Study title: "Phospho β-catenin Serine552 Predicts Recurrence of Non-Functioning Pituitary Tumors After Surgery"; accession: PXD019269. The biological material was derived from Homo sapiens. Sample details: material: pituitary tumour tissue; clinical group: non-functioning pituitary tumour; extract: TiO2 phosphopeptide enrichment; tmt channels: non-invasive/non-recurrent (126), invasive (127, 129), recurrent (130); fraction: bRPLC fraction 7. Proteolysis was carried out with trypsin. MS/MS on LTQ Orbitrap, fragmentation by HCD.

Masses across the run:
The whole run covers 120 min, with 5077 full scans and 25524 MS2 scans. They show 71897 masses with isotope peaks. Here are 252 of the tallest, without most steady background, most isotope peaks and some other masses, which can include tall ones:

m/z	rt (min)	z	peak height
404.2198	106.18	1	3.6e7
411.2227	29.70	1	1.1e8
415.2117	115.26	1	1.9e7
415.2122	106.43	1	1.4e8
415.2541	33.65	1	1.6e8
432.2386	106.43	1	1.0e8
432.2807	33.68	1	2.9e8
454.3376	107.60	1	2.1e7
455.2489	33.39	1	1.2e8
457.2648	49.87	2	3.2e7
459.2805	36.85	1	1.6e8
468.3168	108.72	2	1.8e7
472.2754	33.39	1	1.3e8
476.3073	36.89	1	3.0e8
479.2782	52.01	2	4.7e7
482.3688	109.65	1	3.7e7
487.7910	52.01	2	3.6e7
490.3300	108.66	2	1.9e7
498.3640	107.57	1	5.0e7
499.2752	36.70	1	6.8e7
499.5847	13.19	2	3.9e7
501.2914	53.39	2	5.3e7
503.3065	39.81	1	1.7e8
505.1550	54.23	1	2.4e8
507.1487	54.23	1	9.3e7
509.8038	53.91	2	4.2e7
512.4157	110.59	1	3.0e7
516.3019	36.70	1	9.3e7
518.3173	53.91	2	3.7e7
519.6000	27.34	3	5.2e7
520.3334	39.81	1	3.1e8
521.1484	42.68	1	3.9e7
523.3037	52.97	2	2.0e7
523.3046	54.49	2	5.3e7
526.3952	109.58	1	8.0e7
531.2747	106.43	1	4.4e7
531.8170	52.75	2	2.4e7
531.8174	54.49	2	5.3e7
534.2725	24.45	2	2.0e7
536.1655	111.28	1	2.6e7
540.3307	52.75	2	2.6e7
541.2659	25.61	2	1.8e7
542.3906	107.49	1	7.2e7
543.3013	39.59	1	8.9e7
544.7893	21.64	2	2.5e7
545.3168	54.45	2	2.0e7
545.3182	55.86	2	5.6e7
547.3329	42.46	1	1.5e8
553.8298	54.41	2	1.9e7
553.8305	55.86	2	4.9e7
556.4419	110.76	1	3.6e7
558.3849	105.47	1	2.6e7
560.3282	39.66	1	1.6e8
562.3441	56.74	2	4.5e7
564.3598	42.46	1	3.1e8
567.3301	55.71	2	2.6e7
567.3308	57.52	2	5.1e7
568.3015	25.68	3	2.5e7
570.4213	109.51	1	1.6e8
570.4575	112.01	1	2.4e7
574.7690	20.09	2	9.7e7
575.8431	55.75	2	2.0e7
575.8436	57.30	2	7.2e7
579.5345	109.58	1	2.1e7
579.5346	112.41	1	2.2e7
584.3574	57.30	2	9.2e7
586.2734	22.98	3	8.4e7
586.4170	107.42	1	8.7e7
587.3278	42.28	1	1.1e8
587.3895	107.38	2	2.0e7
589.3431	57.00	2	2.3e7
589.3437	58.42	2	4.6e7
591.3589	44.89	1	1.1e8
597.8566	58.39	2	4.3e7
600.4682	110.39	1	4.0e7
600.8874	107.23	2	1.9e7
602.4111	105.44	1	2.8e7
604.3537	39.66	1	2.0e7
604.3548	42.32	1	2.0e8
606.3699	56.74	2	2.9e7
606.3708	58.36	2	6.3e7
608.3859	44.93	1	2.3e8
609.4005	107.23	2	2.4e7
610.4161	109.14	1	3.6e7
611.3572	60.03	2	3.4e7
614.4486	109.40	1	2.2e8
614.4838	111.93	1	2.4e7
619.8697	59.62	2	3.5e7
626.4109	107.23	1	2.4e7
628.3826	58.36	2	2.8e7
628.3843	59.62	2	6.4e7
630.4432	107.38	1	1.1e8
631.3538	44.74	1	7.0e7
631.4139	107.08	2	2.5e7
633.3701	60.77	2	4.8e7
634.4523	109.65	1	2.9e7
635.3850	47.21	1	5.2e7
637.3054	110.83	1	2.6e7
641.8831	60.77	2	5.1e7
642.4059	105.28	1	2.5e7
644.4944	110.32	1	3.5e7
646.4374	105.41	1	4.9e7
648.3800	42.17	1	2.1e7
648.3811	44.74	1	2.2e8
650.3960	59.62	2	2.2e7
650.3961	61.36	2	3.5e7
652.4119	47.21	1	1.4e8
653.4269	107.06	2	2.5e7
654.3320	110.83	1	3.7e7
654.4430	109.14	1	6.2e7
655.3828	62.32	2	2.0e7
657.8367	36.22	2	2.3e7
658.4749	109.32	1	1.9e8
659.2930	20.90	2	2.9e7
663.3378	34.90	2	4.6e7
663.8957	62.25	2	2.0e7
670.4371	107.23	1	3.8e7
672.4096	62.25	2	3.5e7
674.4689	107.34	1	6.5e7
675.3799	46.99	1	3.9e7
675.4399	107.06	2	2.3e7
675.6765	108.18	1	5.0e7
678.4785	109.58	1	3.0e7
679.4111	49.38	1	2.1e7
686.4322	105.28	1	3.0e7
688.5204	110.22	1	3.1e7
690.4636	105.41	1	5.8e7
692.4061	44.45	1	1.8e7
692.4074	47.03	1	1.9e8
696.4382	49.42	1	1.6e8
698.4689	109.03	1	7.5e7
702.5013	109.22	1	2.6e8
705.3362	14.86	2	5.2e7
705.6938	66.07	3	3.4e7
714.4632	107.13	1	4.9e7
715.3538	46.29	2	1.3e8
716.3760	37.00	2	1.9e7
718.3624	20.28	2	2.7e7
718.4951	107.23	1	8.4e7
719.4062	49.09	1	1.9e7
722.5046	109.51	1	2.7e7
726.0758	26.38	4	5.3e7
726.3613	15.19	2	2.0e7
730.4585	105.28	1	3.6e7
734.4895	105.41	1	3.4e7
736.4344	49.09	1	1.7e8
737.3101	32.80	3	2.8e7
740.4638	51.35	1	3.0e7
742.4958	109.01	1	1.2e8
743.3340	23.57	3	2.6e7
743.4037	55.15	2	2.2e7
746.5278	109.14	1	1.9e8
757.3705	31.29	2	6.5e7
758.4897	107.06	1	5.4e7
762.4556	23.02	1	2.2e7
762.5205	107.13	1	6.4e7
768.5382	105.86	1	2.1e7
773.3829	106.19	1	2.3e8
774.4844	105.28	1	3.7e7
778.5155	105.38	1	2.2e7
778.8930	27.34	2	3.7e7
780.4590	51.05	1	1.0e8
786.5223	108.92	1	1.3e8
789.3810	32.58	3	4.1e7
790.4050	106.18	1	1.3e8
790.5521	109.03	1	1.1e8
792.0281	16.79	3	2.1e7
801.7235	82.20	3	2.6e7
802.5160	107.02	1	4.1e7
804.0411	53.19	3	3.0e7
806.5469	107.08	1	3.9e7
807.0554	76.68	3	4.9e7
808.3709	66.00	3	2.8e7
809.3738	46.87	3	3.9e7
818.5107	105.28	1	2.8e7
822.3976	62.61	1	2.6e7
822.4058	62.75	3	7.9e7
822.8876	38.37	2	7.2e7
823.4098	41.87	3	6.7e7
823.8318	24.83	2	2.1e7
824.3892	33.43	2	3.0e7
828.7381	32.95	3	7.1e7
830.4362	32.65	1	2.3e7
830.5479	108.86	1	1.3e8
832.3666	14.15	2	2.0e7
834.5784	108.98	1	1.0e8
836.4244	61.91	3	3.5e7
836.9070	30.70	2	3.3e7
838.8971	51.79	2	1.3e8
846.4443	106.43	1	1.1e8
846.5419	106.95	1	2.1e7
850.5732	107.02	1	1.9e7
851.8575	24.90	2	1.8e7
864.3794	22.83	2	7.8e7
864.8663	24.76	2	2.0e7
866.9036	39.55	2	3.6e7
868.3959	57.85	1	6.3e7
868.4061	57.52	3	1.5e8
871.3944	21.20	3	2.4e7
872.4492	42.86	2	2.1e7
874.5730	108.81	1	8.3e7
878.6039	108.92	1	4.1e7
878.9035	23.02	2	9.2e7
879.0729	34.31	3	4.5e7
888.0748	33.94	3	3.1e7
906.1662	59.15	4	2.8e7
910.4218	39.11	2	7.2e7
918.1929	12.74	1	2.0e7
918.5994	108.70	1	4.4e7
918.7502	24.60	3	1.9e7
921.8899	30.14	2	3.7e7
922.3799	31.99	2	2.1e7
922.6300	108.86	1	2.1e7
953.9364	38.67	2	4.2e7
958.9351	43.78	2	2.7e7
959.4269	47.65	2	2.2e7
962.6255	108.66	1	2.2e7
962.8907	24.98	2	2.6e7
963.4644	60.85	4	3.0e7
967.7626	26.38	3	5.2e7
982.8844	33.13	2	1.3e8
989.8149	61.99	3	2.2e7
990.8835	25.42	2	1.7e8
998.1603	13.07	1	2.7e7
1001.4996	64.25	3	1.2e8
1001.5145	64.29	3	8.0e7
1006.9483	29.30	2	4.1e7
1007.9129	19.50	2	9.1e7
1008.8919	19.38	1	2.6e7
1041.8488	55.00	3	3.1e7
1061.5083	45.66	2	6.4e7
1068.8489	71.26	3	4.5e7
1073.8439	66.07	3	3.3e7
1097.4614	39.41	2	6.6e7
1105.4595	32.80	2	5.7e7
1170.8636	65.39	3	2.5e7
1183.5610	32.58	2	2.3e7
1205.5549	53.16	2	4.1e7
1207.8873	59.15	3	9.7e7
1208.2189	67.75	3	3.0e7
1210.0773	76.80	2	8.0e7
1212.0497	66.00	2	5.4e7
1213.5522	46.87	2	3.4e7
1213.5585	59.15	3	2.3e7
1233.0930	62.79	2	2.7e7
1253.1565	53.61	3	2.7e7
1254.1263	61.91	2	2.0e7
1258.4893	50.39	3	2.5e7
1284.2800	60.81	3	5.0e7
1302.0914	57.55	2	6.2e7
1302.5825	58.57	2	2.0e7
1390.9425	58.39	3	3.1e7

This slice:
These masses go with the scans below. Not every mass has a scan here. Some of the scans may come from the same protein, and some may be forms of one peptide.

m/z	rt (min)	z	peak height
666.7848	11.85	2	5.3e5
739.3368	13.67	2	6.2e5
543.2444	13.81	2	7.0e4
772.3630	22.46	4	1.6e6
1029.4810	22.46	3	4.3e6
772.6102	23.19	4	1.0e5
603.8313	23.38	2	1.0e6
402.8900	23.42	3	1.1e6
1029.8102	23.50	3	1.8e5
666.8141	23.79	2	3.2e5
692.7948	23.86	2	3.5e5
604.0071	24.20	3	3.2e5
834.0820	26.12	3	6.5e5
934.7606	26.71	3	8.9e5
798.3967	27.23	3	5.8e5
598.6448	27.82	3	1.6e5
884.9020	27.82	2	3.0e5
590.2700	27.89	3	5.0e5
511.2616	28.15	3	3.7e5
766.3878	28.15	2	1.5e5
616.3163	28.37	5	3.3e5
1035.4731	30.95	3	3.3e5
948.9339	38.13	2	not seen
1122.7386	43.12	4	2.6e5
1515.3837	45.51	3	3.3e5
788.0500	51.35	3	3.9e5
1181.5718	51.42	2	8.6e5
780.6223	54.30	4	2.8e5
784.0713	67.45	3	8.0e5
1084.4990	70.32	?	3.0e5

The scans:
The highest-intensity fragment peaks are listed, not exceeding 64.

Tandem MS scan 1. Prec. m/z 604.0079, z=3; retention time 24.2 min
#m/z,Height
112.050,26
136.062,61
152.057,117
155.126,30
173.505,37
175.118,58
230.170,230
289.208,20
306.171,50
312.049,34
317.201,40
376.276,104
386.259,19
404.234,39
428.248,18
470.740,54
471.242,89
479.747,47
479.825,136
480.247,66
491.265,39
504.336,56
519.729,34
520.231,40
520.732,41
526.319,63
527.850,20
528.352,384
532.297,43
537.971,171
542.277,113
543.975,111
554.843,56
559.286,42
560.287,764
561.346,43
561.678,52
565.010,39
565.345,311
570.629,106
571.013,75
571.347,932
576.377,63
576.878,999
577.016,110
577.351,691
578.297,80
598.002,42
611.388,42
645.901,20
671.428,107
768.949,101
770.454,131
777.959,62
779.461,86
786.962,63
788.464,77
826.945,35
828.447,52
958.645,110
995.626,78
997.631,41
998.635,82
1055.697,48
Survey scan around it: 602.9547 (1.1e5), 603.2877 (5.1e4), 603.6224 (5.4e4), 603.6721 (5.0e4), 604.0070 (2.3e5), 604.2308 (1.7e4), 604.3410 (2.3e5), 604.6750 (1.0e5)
Annotated peaks:
y1 +K[TMT6plex]: 376.276
y2 +Q: 504.336
y4 +PK[TMT6plex]: 958.645
y4^2+: 479.825
y5 +P: 1055.697
y5^2+: 528.352
y6^2+ +P: 576.878
b1 +[TMT6plex]-S: 317.201
b2 +S: 404.234
b3 +S: 491.265
y7-H3PO4^2+: 611.388
b4-H3PO4: 560.287
a1: 289.208
prec-H3PO4^3+: 571.347
prec-H2O^3+: 598.002
tag ion: 230.170
Possible sequences:
- [TMT6plex]-SSSS[Phospho]PPPK[TMT6plex]QK[TMT6plex] (prob. 99%)
Protein: Serine/arginine repetitive matrix protein 2 (SRRM2, Q9UQ35)

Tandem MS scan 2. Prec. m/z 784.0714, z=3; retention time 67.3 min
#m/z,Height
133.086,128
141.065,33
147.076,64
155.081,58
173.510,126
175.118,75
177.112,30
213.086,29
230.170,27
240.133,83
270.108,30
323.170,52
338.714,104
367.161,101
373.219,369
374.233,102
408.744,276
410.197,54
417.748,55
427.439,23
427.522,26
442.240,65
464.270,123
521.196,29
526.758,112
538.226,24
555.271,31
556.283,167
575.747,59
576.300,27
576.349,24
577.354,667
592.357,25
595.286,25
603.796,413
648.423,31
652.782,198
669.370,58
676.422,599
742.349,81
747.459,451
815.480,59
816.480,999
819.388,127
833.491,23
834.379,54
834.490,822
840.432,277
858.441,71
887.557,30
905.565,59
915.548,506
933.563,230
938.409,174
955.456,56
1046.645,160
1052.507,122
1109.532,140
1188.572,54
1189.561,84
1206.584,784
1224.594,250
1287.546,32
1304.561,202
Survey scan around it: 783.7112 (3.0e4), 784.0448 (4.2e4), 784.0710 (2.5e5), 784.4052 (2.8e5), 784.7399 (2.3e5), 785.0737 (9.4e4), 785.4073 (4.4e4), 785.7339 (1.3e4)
Annotated peaks:
y1 +R: 175.118
y3 +PT: 373.219
y8: 938.409
y10^2+ +PD: 575.747
y12 +PG: 1304.561
y12^2+: 652.782
b2 +[TMT6plex]-SF: 464.270
b3 +L: 577.354
b4 +V: 676.422
b5 +A: 747.459
b6 +S: 834.490
b7 +V: 933.563
b8 +L: 1046.645
y4-H3PO4: 442.240
y5-H3PO4: 556.283
y6-H3PO4: 669.370
y8-H3PO4: 840.432
y9-H3PO4: 955.456
y10-H3PO4: 1052.507
y10-H3PO4^2+: 526.758
y11-H3PO4: 1109.532
y11-H3PO4^2+: 555.271
y12-H3PO4: 1206.584
y12-NH3: 1287.546
y12-H3PO4^2+: 603.796
b6-H2O: 816.480
b7-H2O: 915.548
a4: 648.423
a7: 905.565
internal PG: 155.081
internal PD: 213.086
internal GPD: 270.108
internal PGPD: 367.161
internal PGPDGN: 538.226
tag ion: 230.170
Possible sequences:
- [TMT6plex]-SFLVASVLPGPDGNINS[Phospho]PTR (prob. 99%)
Protein: Pogo transposable element with ZNF domain (POGZ, Q7Z3K3)

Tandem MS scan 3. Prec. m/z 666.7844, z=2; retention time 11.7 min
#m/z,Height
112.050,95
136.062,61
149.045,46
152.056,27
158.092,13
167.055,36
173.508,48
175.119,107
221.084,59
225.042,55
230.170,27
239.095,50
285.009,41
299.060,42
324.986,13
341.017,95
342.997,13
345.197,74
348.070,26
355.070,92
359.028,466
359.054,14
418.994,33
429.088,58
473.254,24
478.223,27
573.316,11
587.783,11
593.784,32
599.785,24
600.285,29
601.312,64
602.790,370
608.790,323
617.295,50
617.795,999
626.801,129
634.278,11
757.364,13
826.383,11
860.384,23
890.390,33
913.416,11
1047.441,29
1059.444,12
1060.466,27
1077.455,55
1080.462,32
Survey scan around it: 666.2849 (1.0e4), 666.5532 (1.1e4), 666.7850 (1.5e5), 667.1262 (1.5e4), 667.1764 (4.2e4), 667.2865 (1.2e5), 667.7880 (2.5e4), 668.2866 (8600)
Annotated peaks:
y1 +R: 175.119
y4 +SSE: 478.223
b1 +[TMT6plex]-D: 345.197
b2 +Q: 473.254
b3 +Q: 601.312
y1-NH3: 158.092
y6-H3PO4: 634.278
y8-H3PO4: 890.390
b5-H3PO4: 757.364
b8-H3PO4: 1060.466
a3: 573.316
prec-H3PO4^2+: 617.795
tag ion: 230.170
Possible sequences:
- [TMT6plex]-DQQS[Phospho]SSSER (prob. 50%)
- [TMT6plex]-DQQSS[Phospho]SSER (prob. 45%)
The peaks do not settle the modification site.
Protein: Serine/arginine repetitive matrix protein 2 (SRRM2, Q9UQ35)

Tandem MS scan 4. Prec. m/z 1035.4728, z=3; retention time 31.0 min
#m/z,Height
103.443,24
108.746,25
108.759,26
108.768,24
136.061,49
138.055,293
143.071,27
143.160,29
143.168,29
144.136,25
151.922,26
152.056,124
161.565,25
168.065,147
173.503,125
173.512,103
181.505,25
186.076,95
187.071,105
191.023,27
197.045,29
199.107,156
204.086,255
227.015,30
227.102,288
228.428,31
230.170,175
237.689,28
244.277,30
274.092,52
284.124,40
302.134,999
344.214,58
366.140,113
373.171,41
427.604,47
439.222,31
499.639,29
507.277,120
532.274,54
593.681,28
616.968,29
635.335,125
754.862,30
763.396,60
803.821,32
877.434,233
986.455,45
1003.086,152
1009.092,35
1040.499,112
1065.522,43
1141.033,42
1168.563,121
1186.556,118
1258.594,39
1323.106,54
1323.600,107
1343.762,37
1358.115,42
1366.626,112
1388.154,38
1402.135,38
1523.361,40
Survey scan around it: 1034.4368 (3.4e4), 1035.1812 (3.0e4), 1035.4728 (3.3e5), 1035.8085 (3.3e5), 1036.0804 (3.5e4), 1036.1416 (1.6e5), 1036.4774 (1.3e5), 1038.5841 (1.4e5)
Annotated peaks:
y3 +PEG: 302.134
y4 +A: 373.171
b1 +[TMT6plex]-N: 344.214
b2 +Y: 507.277
b3 +Q: 635.335
b4 +Q: 763.396
b5 +N: 877.434
b6 +Y: 1040.499
b7 +Q: 1168.563
b16^2+: 1186.556
b18^2+ +GS: 1258.594
b19^2+ +E: 1323.106
b20^2+ +S: 1366.626
b21^2+ +A: 1402.135
y2-H2O: 187.071
y3-H2O: 284.124
b20-NH3^2+: 1358.115
internal PE-CO: 199.107
internal PE: 227.102
tag ion: 230.170
b19^2+ isotope: 1323.600
Possible sequences:
- [TMT6plex]-NYQQNYQNSESGEK[TMT6plex]NEGSESAPEG (prob. 99%)
Protein: Y-box-binding protein 1 (YBX1, P67809)

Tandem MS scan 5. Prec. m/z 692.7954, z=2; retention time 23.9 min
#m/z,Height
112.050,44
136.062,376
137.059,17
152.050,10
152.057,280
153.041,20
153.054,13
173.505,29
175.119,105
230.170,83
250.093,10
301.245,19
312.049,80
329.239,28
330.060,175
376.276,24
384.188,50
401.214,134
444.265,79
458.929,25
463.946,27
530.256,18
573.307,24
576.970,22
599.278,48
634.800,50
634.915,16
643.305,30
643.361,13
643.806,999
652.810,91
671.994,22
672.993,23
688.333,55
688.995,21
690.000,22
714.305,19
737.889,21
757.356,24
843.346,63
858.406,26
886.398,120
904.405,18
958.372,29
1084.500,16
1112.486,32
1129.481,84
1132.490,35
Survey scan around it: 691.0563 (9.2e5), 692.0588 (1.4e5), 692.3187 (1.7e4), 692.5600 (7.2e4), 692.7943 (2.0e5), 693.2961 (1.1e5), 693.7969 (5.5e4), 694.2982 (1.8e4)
Annotated peaks:
y1 +R: 175.119
y3 +PE: 401.214
y4 +E: 530.256
b1 +[TMT6plex]-V: 329.239
b2 +D: 444.265
b3 +E: 573.307
b4 +D: 688.333
y3-NH3: 384.188
y5-H3PO4: 599.278
y6-H3PO4: 714.305
y7-H3PO4: 843.346
y8-H3PO4: 958.372
b5-H3PO4: 757.356
b6-H3PO4: 886.398
b8-H3PO4: 1112.486
a1: 301.245
prec-H3PO4^2+: 643.806
tag ion: 230.170
Possible sequences:
- [TMT6plex]-VDEDS[Phospho]EPER (prob. 99%)
Protein: Ubiquitin carboxyl-terminal hydrolase 39 (USP39, Q53GS9)

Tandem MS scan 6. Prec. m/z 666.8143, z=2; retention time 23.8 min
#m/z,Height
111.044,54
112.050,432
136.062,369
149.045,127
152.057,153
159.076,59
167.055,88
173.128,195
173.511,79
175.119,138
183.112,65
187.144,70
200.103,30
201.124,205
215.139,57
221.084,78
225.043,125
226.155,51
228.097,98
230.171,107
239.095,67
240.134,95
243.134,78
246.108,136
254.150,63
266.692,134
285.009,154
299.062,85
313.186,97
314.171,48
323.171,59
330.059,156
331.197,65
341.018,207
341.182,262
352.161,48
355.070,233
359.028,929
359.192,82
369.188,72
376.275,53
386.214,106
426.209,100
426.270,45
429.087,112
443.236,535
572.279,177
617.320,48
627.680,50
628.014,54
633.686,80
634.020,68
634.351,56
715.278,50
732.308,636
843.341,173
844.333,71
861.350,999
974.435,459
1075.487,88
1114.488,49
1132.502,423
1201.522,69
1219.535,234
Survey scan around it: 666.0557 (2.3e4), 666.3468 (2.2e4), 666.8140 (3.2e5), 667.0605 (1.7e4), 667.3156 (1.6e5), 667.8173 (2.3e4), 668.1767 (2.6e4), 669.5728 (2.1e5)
Annotated peaks:
y1 +R: 175.119
y3 +PN: 386.214
y4 +G: 443.236
y5 +E: 572.279
y6 +C[Carbamidomethyl]: 732.308
y7 +E: 861.350
y8 +I: 974.435
y9 +T: 1075.487
y10 +G: 1132.502
y11 +S: 1219.535
b2 +LS: 201.124
b4 +GT: 359.192
y3-NH3: 369.188
y4-NH3: 426.209
y6-NH3: 715.278
y7-H2O: 843.341
y10-H2O: 1114.488
y11-H2O: 1201.522
b2-H2O: 183.112
b3-H2O: 240.134
b4-H2O: 341.182
a2: 173.128
a4: 331.197
internal GT: 159.076
internal TI-CO: 187.144
internal TI: 215.139
internal SGT-H2O: 228.097
internal IE: 243.134
internal SGT: 246.108
Possible sequences:
- LSGTIEC[Carbamidomethyl]EGPNR (prob. 99%)
Protein: Phospholipid-transporting ATPase IB (ATP8A2, Q9NTI2)

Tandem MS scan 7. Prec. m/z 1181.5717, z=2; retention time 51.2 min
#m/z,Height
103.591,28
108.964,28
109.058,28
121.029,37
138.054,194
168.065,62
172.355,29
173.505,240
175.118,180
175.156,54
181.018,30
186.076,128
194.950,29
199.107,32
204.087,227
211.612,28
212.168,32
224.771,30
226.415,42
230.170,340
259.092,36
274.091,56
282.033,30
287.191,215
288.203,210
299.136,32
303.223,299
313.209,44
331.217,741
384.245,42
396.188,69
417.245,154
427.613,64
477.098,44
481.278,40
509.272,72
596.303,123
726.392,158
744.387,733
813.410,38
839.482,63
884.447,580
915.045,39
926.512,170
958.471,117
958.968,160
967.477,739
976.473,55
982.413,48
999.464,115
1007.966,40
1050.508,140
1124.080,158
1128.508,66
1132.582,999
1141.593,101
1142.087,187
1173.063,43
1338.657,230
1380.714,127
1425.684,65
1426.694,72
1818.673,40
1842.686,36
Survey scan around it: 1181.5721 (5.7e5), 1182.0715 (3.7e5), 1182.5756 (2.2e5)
Annotated peaks:
y1 +R: 175.118
y2 +L: 288.203
y3 +E: 417.245
y6 +PTE: 744.387
y8 +AS[Phospho]: 982.413
b1 +[TMT6plex]-T: 331.217
b5: 726.392
b6 +L: 839.482
b7 +S: 926.512
b11: 1380.714
y7-H3PO4: 813.410
y8-H3PO4: 884.447
y9-H3PO4: 999.464
y10-H3PO4: 1128.508
y12-H3PO4: 1338.657
y13-H3PO4: 1425.684
y18-H3PO4^2+: 967.477
a1: 303.223
prec-H3PO4^2+: 1132.582
prec-NH3^2+: 1173.063
internal PT: 199.107
internal EE: 259.092
internal PSN: 299.136
internal PPSN: 396.188
internal PPSNL: 509.272
internal PPSNLS: 596.303
tag ion: 230.170
y13-H3PO4 isotope: 1426.694
Possible sequences:
- [TMT6plex]-TPPSNLSPIEDAS[Phospho]PTEELR (prob. 99%)
Protein: Protein bassoon (BSN, Q9UPA5) (or a close relative)

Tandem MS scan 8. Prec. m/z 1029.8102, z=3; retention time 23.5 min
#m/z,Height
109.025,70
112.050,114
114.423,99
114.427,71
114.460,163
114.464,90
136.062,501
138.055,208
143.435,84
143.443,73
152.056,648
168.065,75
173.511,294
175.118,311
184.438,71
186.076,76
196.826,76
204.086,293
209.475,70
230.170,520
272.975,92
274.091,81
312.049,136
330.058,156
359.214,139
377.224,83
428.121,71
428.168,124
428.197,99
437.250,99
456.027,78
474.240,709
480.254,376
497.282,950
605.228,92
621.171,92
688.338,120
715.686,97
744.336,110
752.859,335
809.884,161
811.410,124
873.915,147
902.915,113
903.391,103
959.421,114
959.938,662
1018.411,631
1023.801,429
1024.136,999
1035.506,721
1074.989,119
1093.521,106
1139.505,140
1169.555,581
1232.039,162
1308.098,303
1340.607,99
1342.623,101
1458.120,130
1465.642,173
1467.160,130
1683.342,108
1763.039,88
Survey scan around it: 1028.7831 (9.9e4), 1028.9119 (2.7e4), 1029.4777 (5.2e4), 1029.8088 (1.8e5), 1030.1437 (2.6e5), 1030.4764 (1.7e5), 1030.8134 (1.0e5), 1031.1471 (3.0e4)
Annotated peaks:
y1 +R: 175.118
y4 +PPQ: 497.282
y7 +GQ[Deamidated]Q: 811.410
y10 +ETQ: 1169.555
y16^2+: 1035.506
b1 +[TMT6plex]-E: 359.214
b2 +D: 474.240
b6: 903.391
b7 +D: 1018.411
b8^2+ +K[TMT6plex]: 688.338
b9^2+ +E: 752.859
b10^2+ +N: 809.884
b11^2+ +Q: 873.915
b13^2+ +GD: 959.938
b15^2+ +ET: 1074.989
b18^2+ +QGQ[Deamidated]: 1232.039
y4-NH3: 480.254
b9-NH3^2+: 744.336
prec-H2O^3+: 1023.801
prec-NH3^3+: 1024.136
tag ion: 230.170
Possible sequences:
- [TMT6plex]-EDGNEEDK[TMT6plex]ENQGDETQGQ[Deamidated]QPPQR (prob. 50%)
- [TMT6plex]-EDGNEEDK[TMT6plex]ENQGDETQGQQ[Deamidated]PPQR (prob. 40%)
- [TMT6plex]-EDGNEEDK[TMT6plex]ENQGDETQ[Deamidated]GQQPPQR (prob. 5%)
The peaks do not settle the modification site.
Protein: Y-box-binding protein 1 (YBX1, P67809)

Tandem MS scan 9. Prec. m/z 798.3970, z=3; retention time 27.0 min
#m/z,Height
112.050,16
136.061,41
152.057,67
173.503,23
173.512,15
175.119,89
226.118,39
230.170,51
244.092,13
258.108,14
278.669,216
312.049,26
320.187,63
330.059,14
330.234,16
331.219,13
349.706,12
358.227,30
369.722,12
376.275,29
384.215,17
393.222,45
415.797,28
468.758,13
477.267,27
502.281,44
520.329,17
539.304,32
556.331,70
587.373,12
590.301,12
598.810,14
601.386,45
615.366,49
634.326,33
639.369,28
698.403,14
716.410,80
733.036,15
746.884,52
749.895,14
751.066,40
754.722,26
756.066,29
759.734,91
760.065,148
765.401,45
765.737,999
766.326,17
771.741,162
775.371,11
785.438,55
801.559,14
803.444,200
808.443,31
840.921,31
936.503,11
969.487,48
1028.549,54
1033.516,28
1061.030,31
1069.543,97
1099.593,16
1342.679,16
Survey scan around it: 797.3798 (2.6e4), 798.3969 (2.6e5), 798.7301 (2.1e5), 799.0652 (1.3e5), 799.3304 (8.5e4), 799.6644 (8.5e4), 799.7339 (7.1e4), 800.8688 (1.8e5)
Annotated peaks:
y1 +R: 175.119
y2 +R: 331.219
y4 +PQ: 556.331
y4^2+: 278.669
b1 +[TMT6plex]-Q: 358.227
b3 +GS: 502.281
b4 +I: 615.366
b5 +T: 716.410
b6 +S: 803.444
b8 +PQ: 1028.549
b9 +A: 1099.593
b11 +NE: 1342.679
y4-NH3: 539.304
y5-H3PO4: 639.369
y5-H3PO4^2+: 320.187
y6-H3PO4^2+: 369.722
y8-H3PO4^2+: 477.267
y10-H3PO4^2+: 598.810
y11-H3PO4^2+: 634.326
y13-H3PO4^2+: 746.884
y15-H3PO4^2+: 840.921
y18-H3PO4^2+: 969.487
b5-H2O: 698.403
b6-H2O: 785.438
a1: 330.234
a4: 587.373
prec-H3PO4^3+: 765.737
internal PQ: 226.118
internal NE: 244.092
internal EQ: 258.108
tag ion: 230.170
Possible sequences:
- [TMT6plex]-QGSITSPQANEQSVT[Phospho]PQRR (prob. 99%)
Protein: Serine/arginine repetitive matrix protein 2 (SRRM2, Q9UQ35)

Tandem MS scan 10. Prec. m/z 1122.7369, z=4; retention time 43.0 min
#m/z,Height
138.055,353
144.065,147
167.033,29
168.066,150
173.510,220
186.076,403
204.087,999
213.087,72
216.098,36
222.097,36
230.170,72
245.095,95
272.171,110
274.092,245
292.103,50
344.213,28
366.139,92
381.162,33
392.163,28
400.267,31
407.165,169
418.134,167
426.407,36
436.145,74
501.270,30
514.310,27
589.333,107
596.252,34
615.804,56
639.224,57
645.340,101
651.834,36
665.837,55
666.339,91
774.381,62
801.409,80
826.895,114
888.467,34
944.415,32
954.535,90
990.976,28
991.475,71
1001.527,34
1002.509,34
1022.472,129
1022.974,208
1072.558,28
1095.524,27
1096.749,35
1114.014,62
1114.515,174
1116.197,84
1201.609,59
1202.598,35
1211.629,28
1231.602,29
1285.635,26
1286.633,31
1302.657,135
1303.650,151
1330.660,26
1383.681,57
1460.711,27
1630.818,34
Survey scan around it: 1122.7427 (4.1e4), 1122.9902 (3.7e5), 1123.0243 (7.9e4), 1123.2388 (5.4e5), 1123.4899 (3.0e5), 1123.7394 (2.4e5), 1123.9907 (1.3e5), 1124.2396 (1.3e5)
Annotated peaks:
y10: 1202.598
b17^2+: 1022.472
b9-H2O^2+: 666.339
tag ion: 230.170
b17^2+ isotope: 1022.974
Possible sequences:
- [TMT6plex]-K[TMT6plex]GEASSSDEGSDSSSSSSESEM[Oxidation]TSESEEEQLEPASWSR selected as M+1 (prob. 55%)
Protein: AP-3 complex subunit beta-2 (AP3B2, Q13367), if the peptide is right

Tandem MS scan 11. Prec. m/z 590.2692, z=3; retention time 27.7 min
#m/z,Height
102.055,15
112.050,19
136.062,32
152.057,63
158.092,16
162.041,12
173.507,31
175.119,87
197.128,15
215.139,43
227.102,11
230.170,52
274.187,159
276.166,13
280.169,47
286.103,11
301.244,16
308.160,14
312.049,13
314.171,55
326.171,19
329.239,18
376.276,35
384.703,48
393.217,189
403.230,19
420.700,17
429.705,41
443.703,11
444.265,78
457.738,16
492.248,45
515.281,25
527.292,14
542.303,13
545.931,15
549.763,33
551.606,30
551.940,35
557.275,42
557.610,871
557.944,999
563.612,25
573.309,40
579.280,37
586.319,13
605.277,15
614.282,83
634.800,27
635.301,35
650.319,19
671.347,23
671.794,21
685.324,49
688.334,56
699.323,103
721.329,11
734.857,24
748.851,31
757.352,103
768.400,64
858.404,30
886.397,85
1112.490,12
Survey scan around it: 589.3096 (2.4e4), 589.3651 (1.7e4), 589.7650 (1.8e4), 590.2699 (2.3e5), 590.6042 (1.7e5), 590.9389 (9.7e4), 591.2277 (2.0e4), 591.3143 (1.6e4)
Against scan 5, the neutral mass is about 384.21 Da heavier. The peaks in common include scan 5's b1, b2, b3, b4 and y1.
Annotated peaks:
y1 +R: 175.119
y2 +V: 274.187
y3 +E: 403.230
y4^2+ +R: 280.169
y6^2+ +PE: 393.217
y7^2+ +E: 457.738
b1 +[TMT6plex]-V: 329.239
b2 +D: 444.265
b3 +E: 573.309
b4 +D: 688.334
y1-NH3: 158.092
y4-NH3: 542.303
y5-NH3: 671.347
y6-NH3: 768.400
y6-NH3^2+: 384.703
y8-H3PO4^2+: 492.248
y9-H3PO4^2+: 549.763
y10-H3PO4^2+: 614.282
y11-H3PO4^2+: 671.794
b5-H3PO4: 757.352
b6-H3PO4: 886.397
b8-H3PO4: 1112.490
b9-H3PO4^2+: 634.800
b10-H3PO4^2+: 699.323
b11-H3PO4^2+: 748.851
a1: 301.244
prec-H3PO4^3+: 557.610
internal EP: 227.102
imm(E): 102.055
tag ion: 230.170
prec-H3PO4^3+ isotope: 557.944
b9-H3PO4^2+ isotope: 635.301
Possible sequences:
- [TMT6plex]-VDEDS[Phospho]EPEREVR (prob. 99%)
Protein: Ubiquitin carboxyl-terminal hydrolase 39 (USP39, Q53GS9)

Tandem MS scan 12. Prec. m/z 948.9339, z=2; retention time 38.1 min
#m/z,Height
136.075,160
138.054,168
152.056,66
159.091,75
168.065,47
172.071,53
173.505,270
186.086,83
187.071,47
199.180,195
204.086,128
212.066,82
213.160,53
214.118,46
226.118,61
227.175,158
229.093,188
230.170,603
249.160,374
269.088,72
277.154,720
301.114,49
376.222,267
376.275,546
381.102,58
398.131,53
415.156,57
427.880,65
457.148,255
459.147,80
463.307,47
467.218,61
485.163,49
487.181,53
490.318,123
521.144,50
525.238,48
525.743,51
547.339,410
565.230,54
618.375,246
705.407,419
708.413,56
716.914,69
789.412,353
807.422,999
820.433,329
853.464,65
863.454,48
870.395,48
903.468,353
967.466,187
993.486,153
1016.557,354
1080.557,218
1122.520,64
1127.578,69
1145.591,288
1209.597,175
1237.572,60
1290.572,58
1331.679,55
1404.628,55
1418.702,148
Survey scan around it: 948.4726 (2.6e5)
Annotated peaks:
y1 +K[TMT6plex]: 376.275
y2 +N: 490.318
y3 +G: 547.339
y4 +A: 618.375
y5 +S: 705.407
y6 +D: 820.433
y7 +M[Oxidation]: 967.466
y8 +L: 1080.557
y9 +E: 1209.597
b2 +NN: 229.093
b4 +GE: 415.156
y7-CH4SO: 903.468
y8-CH4SO: 1016.557
y9-CH4SO: 1145.591
y10-CH4SO: 1331.679
y11-CH4SO: 1418.702
b2-NH3: 212.066
b3-NH3: 269.088
b4-NH3: 398.131
b5-NH3: 485.163
internal NGE: 301.114
imm(W): 159.091
tag ion: 230.170
Possible sequences:
- NNGESWELM[Oxidation]DSAGNK[TMT6plex] (prob. 99%)
Protein: Periplakin (PPL, O60437)

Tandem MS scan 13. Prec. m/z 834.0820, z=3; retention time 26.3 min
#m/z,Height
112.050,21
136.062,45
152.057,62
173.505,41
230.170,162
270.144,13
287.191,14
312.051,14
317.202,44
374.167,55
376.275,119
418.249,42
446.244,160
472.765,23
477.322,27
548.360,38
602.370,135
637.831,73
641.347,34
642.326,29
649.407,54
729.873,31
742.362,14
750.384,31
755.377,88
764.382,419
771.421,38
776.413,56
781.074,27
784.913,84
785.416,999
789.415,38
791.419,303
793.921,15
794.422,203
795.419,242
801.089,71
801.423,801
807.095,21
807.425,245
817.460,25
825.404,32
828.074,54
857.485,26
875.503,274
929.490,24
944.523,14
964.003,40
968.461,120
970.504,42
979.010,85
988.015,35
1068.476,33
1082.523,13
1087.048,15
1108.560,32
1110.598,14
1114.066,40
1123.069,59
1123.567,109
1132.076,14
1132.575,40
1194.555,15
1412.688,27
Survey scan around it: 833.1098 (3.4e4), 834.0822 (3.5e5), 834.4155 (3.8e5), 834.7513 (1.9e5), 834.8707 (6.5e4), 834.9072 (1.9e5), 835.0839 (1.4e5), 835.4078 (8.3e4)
Annotated peaks:
y1 +K[TMT6plex]: 376.275
y2 +T: 477.322
y3 +A: 548.360
y4 +T: 649.407
y6 +PE: 875.503
b1 +[TMT6plex]-S: 317.202
b2 +E: 446.244
b10^2+: 637.831
b12^2+ +PS: 729.873
y6-H2O: 857.485
y7-H3PO4: 944.523
y7-H3PO4^2+: 472.765
y17-H3PO4^2+: 979.010
b13-H3PO4^2+: 764.382
a2: 418.249
prec-H3PO4^3+: 801.423
prec-H2O^3+: 828.074
tag ion: 230.170
Possible sequences:
- [TMT6plex]-SEPGTTSTQRPSS[Phospho]PETATK[TMT6plex] (prob. 99%)
Protein: Serine/arginine repetitive matrix protein 2 (SRRM2, Q9UQ35)

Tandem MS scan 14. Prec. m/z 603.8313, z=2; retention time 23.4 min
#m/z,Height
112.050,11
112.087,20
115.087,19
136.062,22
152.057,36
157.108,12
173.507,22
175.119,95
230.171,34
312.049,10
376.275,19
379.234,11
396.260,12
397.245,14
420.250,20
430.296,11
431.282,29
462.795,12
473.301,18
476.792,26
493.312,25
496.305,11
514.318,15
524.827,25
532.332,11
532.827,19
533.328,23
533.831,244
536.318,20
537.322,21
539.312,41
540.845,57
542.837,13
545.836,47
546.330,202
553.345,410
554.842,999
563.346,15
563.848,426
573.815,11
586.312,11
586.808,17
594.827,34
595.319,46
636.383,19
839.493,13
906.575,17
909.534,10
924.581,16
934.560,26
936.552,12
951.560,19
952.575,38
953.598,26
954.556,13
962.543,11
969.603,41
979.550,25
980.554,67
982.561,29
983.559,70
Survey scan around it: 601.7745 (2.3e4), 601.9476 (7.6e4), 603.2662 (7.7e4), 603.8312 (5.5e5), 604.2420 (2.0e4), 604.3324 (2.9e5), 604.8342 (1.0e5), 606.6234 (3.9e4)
Annotated peaks:
y1 +R: 175.119
y5: 553.345
b2 +[TMT6plex]-SR: 473.301
y1-H2O: 157.108
y5-NH3: 536.318
y6-H3PO4: 636.383
b7-H3PO4: 934.560
prec-H3PO4^2+: 554.842
prec-H2O^2+: 594.827
prec-NH3^2+: 595.319
internal PPAI: 379.234
imm(R-NH3): 112.087
tag ion: 230.171
Possible sequences:
- [TMT6plex]-SRT[Phospho]PPAIR (prob. 90%)
Protein: Serine/arginine repetitive matrix protein 2 (SRRM2, Q9UQ35)

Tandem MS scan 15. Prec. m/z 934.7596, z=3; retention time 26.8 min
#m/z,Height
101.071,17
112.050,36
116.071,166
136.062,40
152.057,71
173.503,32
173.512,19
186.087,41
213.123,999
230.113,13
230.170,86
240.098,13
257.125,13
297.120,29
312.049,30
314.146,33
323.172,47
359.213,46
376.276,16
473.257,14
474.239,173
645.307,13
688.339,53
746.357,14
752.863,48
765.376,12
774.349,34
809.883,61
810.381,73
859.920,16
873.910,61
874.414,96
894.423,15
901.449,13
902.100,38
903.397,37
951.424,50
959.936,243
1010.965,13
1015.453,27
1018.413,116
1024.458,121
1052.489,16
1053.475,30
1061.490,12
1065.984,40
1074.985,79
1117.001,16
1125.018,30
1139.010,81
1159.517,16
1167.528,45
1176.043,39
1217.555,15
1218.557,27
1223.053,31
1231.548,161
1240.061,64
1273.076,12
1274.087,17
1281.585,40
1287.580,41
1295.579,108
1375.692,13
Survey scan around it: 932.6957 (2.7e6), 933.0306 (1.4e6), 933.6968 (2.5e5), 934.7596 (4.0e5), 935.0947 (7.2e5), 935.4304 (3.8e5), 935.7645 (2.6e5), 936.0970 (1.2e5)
Annotated peaks:
y1 +P: 116.071
y2 +P: 213.123
b1 +[TMT6plex]-E: 359.213
b2 +D: 474.239
b4 +GN: 645.307
b5 +E: 774.349
b6 +E: 903.397
b7 +D: 1018.413
b8^2+ +K[TMT6plex]: 688.339
b9^2+ +E: 752.863
b10^2+ +N: 809.883
b11^2+ +Q: 873.910
b13^2+ +GD: 959.936
b14^2+ +E: 1024.458
b15^2+ +T: 1074.985
b16^2+ +Q: 1139.010
b17^2+ +G: 1167.528
b18^2+ +Q: 1231.548
b19^2+ +Q: 1295.579
y3-H2O: 323.172
b13-NH3^2+: 951.424
b14-H2O^2+: 1015.453
b15-H2O^2+: 1065.984
b18-NH3^2+: 1223.053
a5: 746.357
internal QG: 186.087
internal TQ: 230.113
internal QQ: 257.125
internal QGQ: 314.146
imm(Q): 101.071
tag ion: 230.170
b10^2+ isotope: 810.381
b11^2+ isotope: 874.414
Possible sequences:
- [TMT6plex]-EDGNEEDK[TMT6plex]ENQGDETQGQQPP (prob. 99%)
Protein: Y-box-binding protein 1 (YBX1, P67809)

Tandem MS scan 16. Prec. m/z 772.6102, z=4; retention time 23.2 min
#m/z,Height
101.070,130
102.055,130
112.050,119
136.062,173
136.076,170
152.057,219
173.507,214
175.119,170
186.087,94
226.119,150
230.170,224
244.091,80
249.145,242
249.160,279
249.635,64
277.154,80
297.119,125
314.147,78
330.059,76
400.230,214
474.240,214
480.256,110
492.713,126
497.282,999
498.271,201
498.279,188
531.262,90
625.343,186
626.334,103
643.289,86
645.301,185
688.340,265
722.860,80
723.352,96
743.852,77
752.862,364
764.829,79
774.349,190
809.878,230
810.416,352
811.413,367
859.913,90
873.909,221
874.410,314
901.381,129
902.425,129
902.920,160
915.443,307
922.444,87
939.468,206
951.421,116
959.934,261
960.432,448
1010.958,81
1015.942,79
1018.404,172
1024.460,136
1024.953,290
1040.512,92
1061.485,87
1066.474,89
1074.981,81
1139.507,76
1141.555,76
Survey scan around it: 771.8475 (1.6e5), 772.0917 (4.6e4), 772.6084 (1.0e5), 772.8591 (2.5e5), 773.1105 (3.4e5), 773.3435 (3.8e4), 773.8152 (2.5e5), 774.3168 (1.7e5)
Annotated peaks:
y1 +R: 175.119
y3 +PQ: 400.230
y4 +P: 497.282
y4^2+: 249.145
y5 +Q: 625.343
y7 +GQ[Deamidated]: 811.413
y8 +Q: 939.468
y9 +T: 1040.512
b2 +[TMT6plex]-ED: 474.240
b3 +G: 531.262
b4 +N: 645.301
b5 +E: 774.349
b7 +ED: 1018.404
b8^2+ +K[TMT6plex]: 688.340
b9^2+ +E: 752.862
b10^2+ +N: 809.878
b11^2+ +Q: 873.909
b12^2+ +G: 902.425
b13^2+ +D: 959.934
b14^2+ +E: 1024.460
b15^2+ +T: 1074.981
y4-NH3: 480.256
y8-NH3: 922.444
b9-H2O^2+: 743.852
b13-NH3^2+: 951.421
b14-NH3^2+: 1015.942
b15-NH3^2+: 1066.474
internal QG: 186.087
internal QP: 226.119
internal NE: 244.091
imm(Q): 101.070
imm(E): 102.055
tag ion: 230.170
b11^2+ isotope: 874.410
b12^2+ isotope: 902.920
b13^2+ isotope: 960.432
b14^2+ isotope: 1024.953
Possible sequences:
- [TMT6plex]-EDGNEEDK[TMT6plex]ENQGDETQGQ[Deamidated]QPPQR (prob. 40%)
- [TMT6plex]-EDGNEEDK[TMT6plex]ENQGDETQ[Deamidated]GQQPPQR (prob. 40%)
- [TMT6plex]-EDGNEEDK[TMT6plex]ENQGDETQGQQ[Deamidated]PPQR (prob. 20%)
The peaks do not settle the modification site.
Protein: Y-box-binding protein 1 (YBX1, P67809)

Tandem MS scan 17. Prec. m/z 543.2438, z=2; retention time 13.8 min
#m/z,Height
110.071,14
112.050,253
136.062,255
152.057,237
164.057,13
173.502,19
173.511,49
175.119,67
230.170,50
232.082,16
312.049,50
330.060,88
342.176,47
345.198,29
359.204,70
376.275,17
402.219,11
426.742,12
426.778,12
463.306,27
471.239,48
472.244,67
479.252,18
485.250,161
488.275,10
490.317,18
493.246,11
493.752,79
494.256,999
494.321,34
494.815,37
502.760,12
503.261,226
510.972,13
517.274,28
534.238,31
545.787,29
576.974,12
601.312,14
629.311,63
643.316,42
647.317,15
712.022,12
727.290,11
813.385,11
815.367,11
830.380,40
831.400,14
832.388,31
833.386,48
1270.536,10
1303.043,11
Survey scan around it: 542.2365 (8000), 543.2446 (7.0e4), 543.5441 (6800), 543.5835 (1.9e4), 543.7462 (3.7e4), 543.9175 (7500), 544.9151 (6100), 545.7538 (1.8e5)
Annotated peaks:
y1 +R: 175.119
y3 +PS: 359.204
y5 +GT: 517.274
b1 +[TMT6plex]-D: 345.198
b2 +G: 402.219
b5 +S[Phospho]GT: 727.290
y3-NH3: 342.176
y7-H3PO4: 643.316
b3-H3PO4: 471.239
b5-H3PO4: 629.311
prec-H3PO4^2+: 494.256
prec-H2O^2+: 534.238
tag ion: 230.170
Possible sequences:
- [TMT6plex]-DGS[Phospho]GTPSR (prob. 95%)
Protein: Serine/arginine repetitive matrix protein 2 (SRRM2, Q9UQ35)

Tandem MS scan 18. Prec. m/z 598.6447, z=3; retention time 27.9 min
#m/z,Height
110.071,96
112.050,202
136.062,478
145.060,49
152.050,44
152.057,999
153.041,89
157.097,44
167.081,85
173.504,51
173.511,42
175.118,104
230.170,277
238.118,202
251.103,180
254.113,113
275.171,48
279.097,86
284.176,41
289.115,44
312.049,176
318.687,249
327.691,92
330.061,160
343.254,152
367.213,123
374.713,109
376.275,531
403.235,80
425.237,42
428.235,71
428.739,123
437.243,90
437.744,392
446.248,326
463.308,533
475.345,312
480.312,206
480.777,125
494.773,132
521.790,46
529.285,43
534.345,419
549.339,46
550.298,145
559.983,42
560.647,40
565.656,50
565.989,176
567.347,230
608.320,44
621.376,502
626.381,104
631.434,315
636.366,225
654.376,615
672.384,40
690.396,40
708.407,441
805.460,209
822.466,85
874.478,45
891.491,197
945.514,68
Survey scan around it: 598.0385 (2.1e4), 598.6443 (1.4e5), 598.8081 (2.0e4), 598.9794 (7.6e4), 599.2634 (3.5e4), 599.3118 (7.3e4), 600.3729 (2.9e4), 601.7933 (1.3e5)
Annotated peaks:
y1 +K[TMT6plex]: 376.275
y2 +S: 463.308
y3 +A: 534.345
y4 +S: 621.376
y5 +S: 708.407
y6 +P: 805.460
y6^2+: 403.235
b1 +[TMT6plex]-L: 343.254
b2 +H: 480.312
b3 +S: 567.347
b3^2+: 284.176
b4 +S: 654.376
b4^2+: 327.691
b6 +PA: 822.466
y5-H2O: 690.396
y7-H3PO4: 874.478
y7-H3PO4^2+: 437.744
y8-H3PO4: 945.514
y9-H3PO4^2+: 521.790
b3-H2O: 549.339
b3-H2O^2+: 275.171
b4-H2O: 636.366
b4-H2O^2+: 318.687
b5-H2O^2+: 367.213
b7-H3PO4: 891.491
b7-H3PO4^2+: 446.248
b8-H3PO4^2+: 494.773
a4: 626.381
prec-H3PO4^3+: 565.989
imm(H): 110.071
tag ion: 230.170
Possible sequences:
- [TMT6plex]-LHSSPAS[Phospho]PSSASK[TMT6plex] (prob. 99%)
Protein: Protein bassoon (BSN, Q9UPA5)

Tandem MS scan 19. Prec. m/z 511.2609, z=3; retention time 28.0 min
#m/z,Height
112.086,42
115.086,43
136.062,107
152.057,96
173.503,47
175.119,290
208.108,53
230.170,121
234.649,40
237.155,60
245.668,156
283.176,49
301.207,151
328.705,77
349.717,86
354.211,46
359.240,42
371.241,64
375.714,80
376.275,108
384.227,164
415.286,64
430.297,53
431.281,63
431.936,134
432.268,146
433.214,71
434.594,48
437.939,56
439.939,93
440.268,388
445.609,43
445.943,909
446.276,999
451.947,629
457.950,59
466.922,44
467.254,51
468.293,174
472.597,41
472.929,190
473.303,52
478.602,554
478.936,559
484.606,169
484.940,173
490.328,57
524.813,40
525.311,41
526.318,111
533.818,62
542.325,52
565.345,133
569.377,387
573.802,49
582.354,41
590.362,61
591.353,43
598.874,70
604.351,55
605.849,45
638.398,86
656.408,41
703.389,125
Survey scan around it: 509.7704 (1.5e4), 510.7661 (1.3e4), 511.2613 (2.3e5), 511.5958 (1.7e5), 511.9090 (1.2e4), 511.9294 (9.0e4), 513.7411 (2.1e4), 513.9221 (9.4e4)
Annotated peaks:
y1 +R: 175.119
y3 +AI: 359.240
y5 +PL: 569.377
b2 +[TMT6plex]-SR: 473.303
b2^2+: 237.155
y6-H3PO4: 638.398
b3-H3PO4: 542.325
b4-H3PO4^2+: 349.717
b5-H3PO4^2+: 433.214
b8-H3PO4^2+: 573.802
prec-H3PO4^3+: 478.602
imm(R-NH3): 112.086
tag ion: 230.170
prec-H3PO4^3+ isotope: 478.936
Possible sequences:
- [TMT6plex]-SRS[Phospho]RS[Phospho]PLAIR (prob. 90%)
- [TMT6plex]-S[Phospho]RSRS[Phospho]PLAIR (prob. 5%)
The peaks do not settle the modification site.
Protein: Serine/arginine repetitive matrix protein 2 (SRRM2, Q9UQ35)

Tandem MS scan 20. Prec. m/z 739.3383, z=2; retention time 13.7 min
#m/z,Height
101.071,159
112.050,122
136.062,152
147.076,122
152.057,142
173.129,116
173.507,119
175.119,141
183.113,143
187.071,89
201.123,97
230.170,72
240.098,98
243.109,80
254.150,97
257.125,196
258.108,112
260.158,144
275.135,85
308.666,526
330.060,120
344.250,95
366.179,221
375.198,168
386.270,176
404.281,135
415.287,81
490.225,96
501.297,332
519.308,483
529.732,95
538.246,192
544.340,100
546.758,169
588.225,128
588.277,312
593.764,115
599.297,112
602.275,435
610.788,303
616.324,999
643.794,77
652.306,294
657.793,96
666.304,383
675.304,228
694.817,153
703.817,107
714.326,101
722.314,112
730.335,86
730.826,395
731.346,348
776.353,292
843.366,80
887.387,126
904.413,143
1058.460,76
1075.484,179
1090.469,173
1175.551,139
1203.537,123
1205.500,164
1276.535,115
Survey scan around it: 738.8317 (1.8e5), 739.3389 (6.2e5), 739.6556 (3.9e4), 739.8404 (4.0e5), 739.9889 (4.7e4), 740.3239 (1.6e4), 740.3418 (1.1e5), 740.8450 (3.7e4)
Annotated peaks:
y2 +GA: 147.076
y3 +Q: 275.135
b1 +[TMT6plex]-R: 386.270
b2 +D: 501.297
b3 +N[Deamidated]: 616.324
b4 +D: 731.346
b7 +ETN: 1075.484
b7^2+: 538.246
b8 +Q: 1203.537
b8^2+: 602.275
b9^2+ +Q: 666.304
b10^2+ +G: 694.817
y3-H2O: 257.125
y3-NH3: 258.108
b3-NH3: 599.297
b4-NH3: 714.326
b5-NH3: 843.366
b7-NH3: 1058.460
b7-NH3^2+: 529.732
b8-NH3^2+: 593.764
b9-NH3^2+: 657.793
a8: 1175.551
prec-H2O^2+: 730.335
prec-NH3^2+: 730.826
internal NQ: 243.109
imm(Q): 101.071
tag ion: 230.170
Possible sequences:
- [TMT6plex]-RDN[Deamidated]DETNQQGA (prob. 99%)
Protein: Ubiquitin carboxyl-terminal hydrolase 39 (USP39, Q53GS9)

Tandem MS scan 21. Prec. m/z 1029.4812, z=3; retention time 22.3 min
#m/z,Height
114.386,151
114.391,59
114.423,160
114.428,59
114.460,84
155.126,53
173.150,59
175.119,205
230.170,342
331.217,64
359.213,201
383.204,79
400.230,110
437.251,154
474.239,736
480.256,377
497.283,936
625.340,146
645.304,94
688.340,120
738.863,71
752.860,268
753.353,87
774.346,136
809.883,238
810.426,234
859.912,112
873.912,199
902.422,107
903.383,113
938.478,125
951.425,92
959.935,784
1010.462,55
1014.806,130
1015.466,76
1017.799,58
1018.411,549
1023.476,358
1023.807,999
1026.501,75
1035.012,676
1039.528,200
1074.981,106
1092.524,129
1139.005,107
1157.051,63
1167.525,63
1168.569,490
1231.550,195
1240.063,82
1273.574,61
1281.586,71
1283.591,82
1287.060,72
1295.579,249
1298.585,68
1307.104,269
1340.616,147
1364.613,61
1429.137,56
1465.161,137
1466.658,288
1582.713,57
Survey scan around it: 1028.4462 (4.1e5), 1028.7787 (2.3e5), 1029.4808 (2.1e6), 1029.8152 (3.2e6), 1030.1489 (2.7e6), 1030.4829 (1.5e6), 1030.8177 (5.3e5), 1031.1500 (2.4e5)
Against scan 15, the neutral mass is about 284.16 Da heavier. The peaks in common include scan 15's b10^2+, b11^2+, b13^2+, b15^2+, b16^2+, b17^2+, b18^2+ and b19^2+. Moved by the same mass: scan 15's y1 to 400.230 (y3 here), y2 to 497.283 (y4 here).
Annotated peaks:
y1 +R: 175.119
y3 +PQ: 400.230
y4 +P: 497.283
y5 +Q: 625.340
y7 +GQ: 810.426
y8 +Q: 938.478
y9 +T: 1039.528
y10 +E: 1168.569
y11 +D: 1283.591
y12 +G: 1340.616
y14 +NQ: 1582.713
y16^2+ +K[TMT6plex]E: 1035.012
y17^2+ +D: 1092.524
y18^2+ +E: 1157.051
y21^2+ +GNE: 1307.104
y22^2+ +D: 1364.613
b1 +[TMT6plex]-E: 359.213
b2 +D: 474.239
b4 +GN: 645.304
b5 +E: 774.346
b6 +E: 903.383
b7 +D: 1018.411
b8^2+ +K[TMT6plex]: 688.340
b9^2+ +E: 752.860
b10^2+ +N: 809.883
b11^2+ +Q: 873.912
b12^2+ +G: 902.422
b13^2+ +D: 959.935
b15^2+ +ET: 1074.981
b16^2+ +Q: 1139.005
b17^2+ +G: 1167.525
b18^2+ +Q: 1231.550
b19^2+ +Q: 1295.579
y3-NH3: 383.204
y4-NH3: 480.256
y16-NH3^2+: 1026.501
y21-NH3^2+: 1298.585
b13-NH3^2+: 951.425
b19-NH3^2+: 1287.060
a1: 331.217
prec-H2O^3+: 1023.476
prec-NH3^3+: 1023.807
tag ion: 230.170
Possible sequences:
- [TMT6plex]-EDGNEEDK[TMT6plex]ENQGDETQGQQPPQR (prob. 99%)
Protein: Y-box-binding protein 1 (YBX1, P67809)

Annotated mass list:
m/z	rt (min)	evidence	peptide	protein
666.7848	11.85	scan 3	[TMT6plex]-DQQS[Phospho]SSSER (site uncertain)	SRRM2
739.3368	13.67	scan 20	[TMT6plex]-RDN[Deamidated]DETNQQGA	USP39
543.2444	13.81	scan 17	[TMT6plex]-DGS[Phospho]GTPSR	SRRM2
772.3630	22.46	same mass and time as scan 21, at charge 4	[TMT6plex]-EDGNEEDK[TMT6plex]ENQGDETQGQQPPQR	YBX1
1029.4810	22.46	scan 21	[TMT6plex]-EDGNEEDK[TMT6plex]ENQGDETQGQQPPQR	YBX1
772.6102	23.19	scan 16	[TMT6plex]-EDGNEEDK[TMT6plex]ENQGDETQGQ[Deamidated]QPPQR (site uncertain)	YBX1
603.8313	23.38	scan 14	[TMT6plex]-SRT[Phospho]PPAIR	SRRM2
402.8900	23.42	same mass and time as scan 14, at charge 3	[TMT6plex]-SRT[Phospho]PPAIR	SRRM2
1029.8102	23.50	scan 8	[TMT6plex]-EDGNEEDK[TMT6plex]ENQGDETQGQ[Deamidated]QPPQR (site uncertain)	YBX1
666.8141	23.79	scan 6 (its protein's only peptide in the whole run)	LSGTIEC[Carbamidomethyl]EGPNR	ATP8A2 (rests on one peptide)
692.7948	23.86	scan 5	[TMT6plex]-VDEDS[Phospho]EPER	USP39
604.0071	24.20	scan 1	[TMT6plex]-SSSS[Phospho]PPPK[TMT6plex]QK[TMT6plex]	SRRM2
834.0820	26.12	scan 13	[TMT6plex]-SEPGTTSTQRPSS[Phospho]PETATK[TMT6plex]	SRRM2
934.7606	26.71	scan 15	[TMT6plex]-EDGNEEDK[TMT6plex]ENQGDETQGQQPP	YBX1
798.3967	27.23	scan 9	[TMT6plex]-QGSITSPQANEQSVT[Phospho]PQRR	SRRM2
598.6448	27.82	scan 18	[TMT6plex]-LHSSPAS[Phospho]PSSASK[TMT6plex]	BSN
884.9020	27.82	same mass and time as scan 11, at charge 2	[TMT6plex]-VDEDS[Phospho]EPEREVR	USP39
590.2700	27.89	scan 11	[TMT6plex]-VDEDS[Phospho]EPEREVR	USP39
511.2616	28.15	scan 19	[TMT6plex]-SRS[Phospho]RS[Phospho]PLAIR (site uncertain)	SRRM2
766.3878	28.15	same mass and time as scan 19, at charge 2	[TMT6plex]-SRS[Phospho]RS[Phospho]PLAIR (site uncertain)	SRRM2
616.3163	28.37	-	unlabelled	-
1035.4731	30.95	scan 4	[TMT6plex]-NYQQNYQNSESGEK[TMT6plex]NEGSESAPEG	YBX1
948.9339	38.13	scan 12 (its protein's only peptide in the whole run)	NNGESWELM[Oxidation]DSAGNK[TMT6plex]	PPL (rests on one peptide)
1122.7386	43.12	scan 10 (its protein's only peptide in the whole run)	[TMT6plex]-K[TMT6plex]GEASSSDEGSDSSSSSSESEM[Oxidation]TSESEEEQLEPASWSR selected as M+1 (uncertain)	AP3B2, if the peptide is right (rests on one peptide)
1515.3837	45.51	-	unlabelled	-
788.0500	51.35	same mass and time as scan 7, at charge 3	[TMT6plex]-TPPSNLSPIEDAS[Phospho]PTEELR	BSN (or a close relative)
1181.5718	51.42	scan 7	[TMT6plex]-TPPSNLSPIEDAS[Phospho]PTEELR	BSN (or a close relative)
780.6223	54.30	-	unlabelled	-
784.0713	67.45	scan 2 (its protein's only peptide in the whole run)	[TMT6plex]-SFLVASVLPGPDGNINS[Phospho]PTR	POGZ (rests on one peptide)
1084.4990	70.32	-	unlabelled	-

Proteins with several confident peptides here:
- Scans 1, 3, 9, 13, 14, 17 and 19: 7 peptides of Serine/arginine repetitive matrix protein 2 (SRRM2, Q9UQ35). These scans cover residues 311-329, 817-826, 852-870, 1449-1456, 2020-2027, 2042-2051 and 2709-2717 of its 2752 residues.
- Scans 4, 8, 15, 16 and 21: 3 peptides of Y-box-binding protein 1 (YBX1, P67809). These scans cover residues 157-180 and 257-279 of its 324 residues.
- Scans 5, 11 and 20: 3 peptides of Ubiquitin carboxyl-terminal hydrolase 39 (USP39, Q53GS9). These scans cover residues 78-89 and 555-565 of its 565 residues.
- Scans 7 and 18: 2 peptides of Protein bassoon (BSN, Q9UPA5). These scans cover residues 1092-1110 and 1356-1368 of its 3926 residues. 1 of the peptides could also come from a close relative.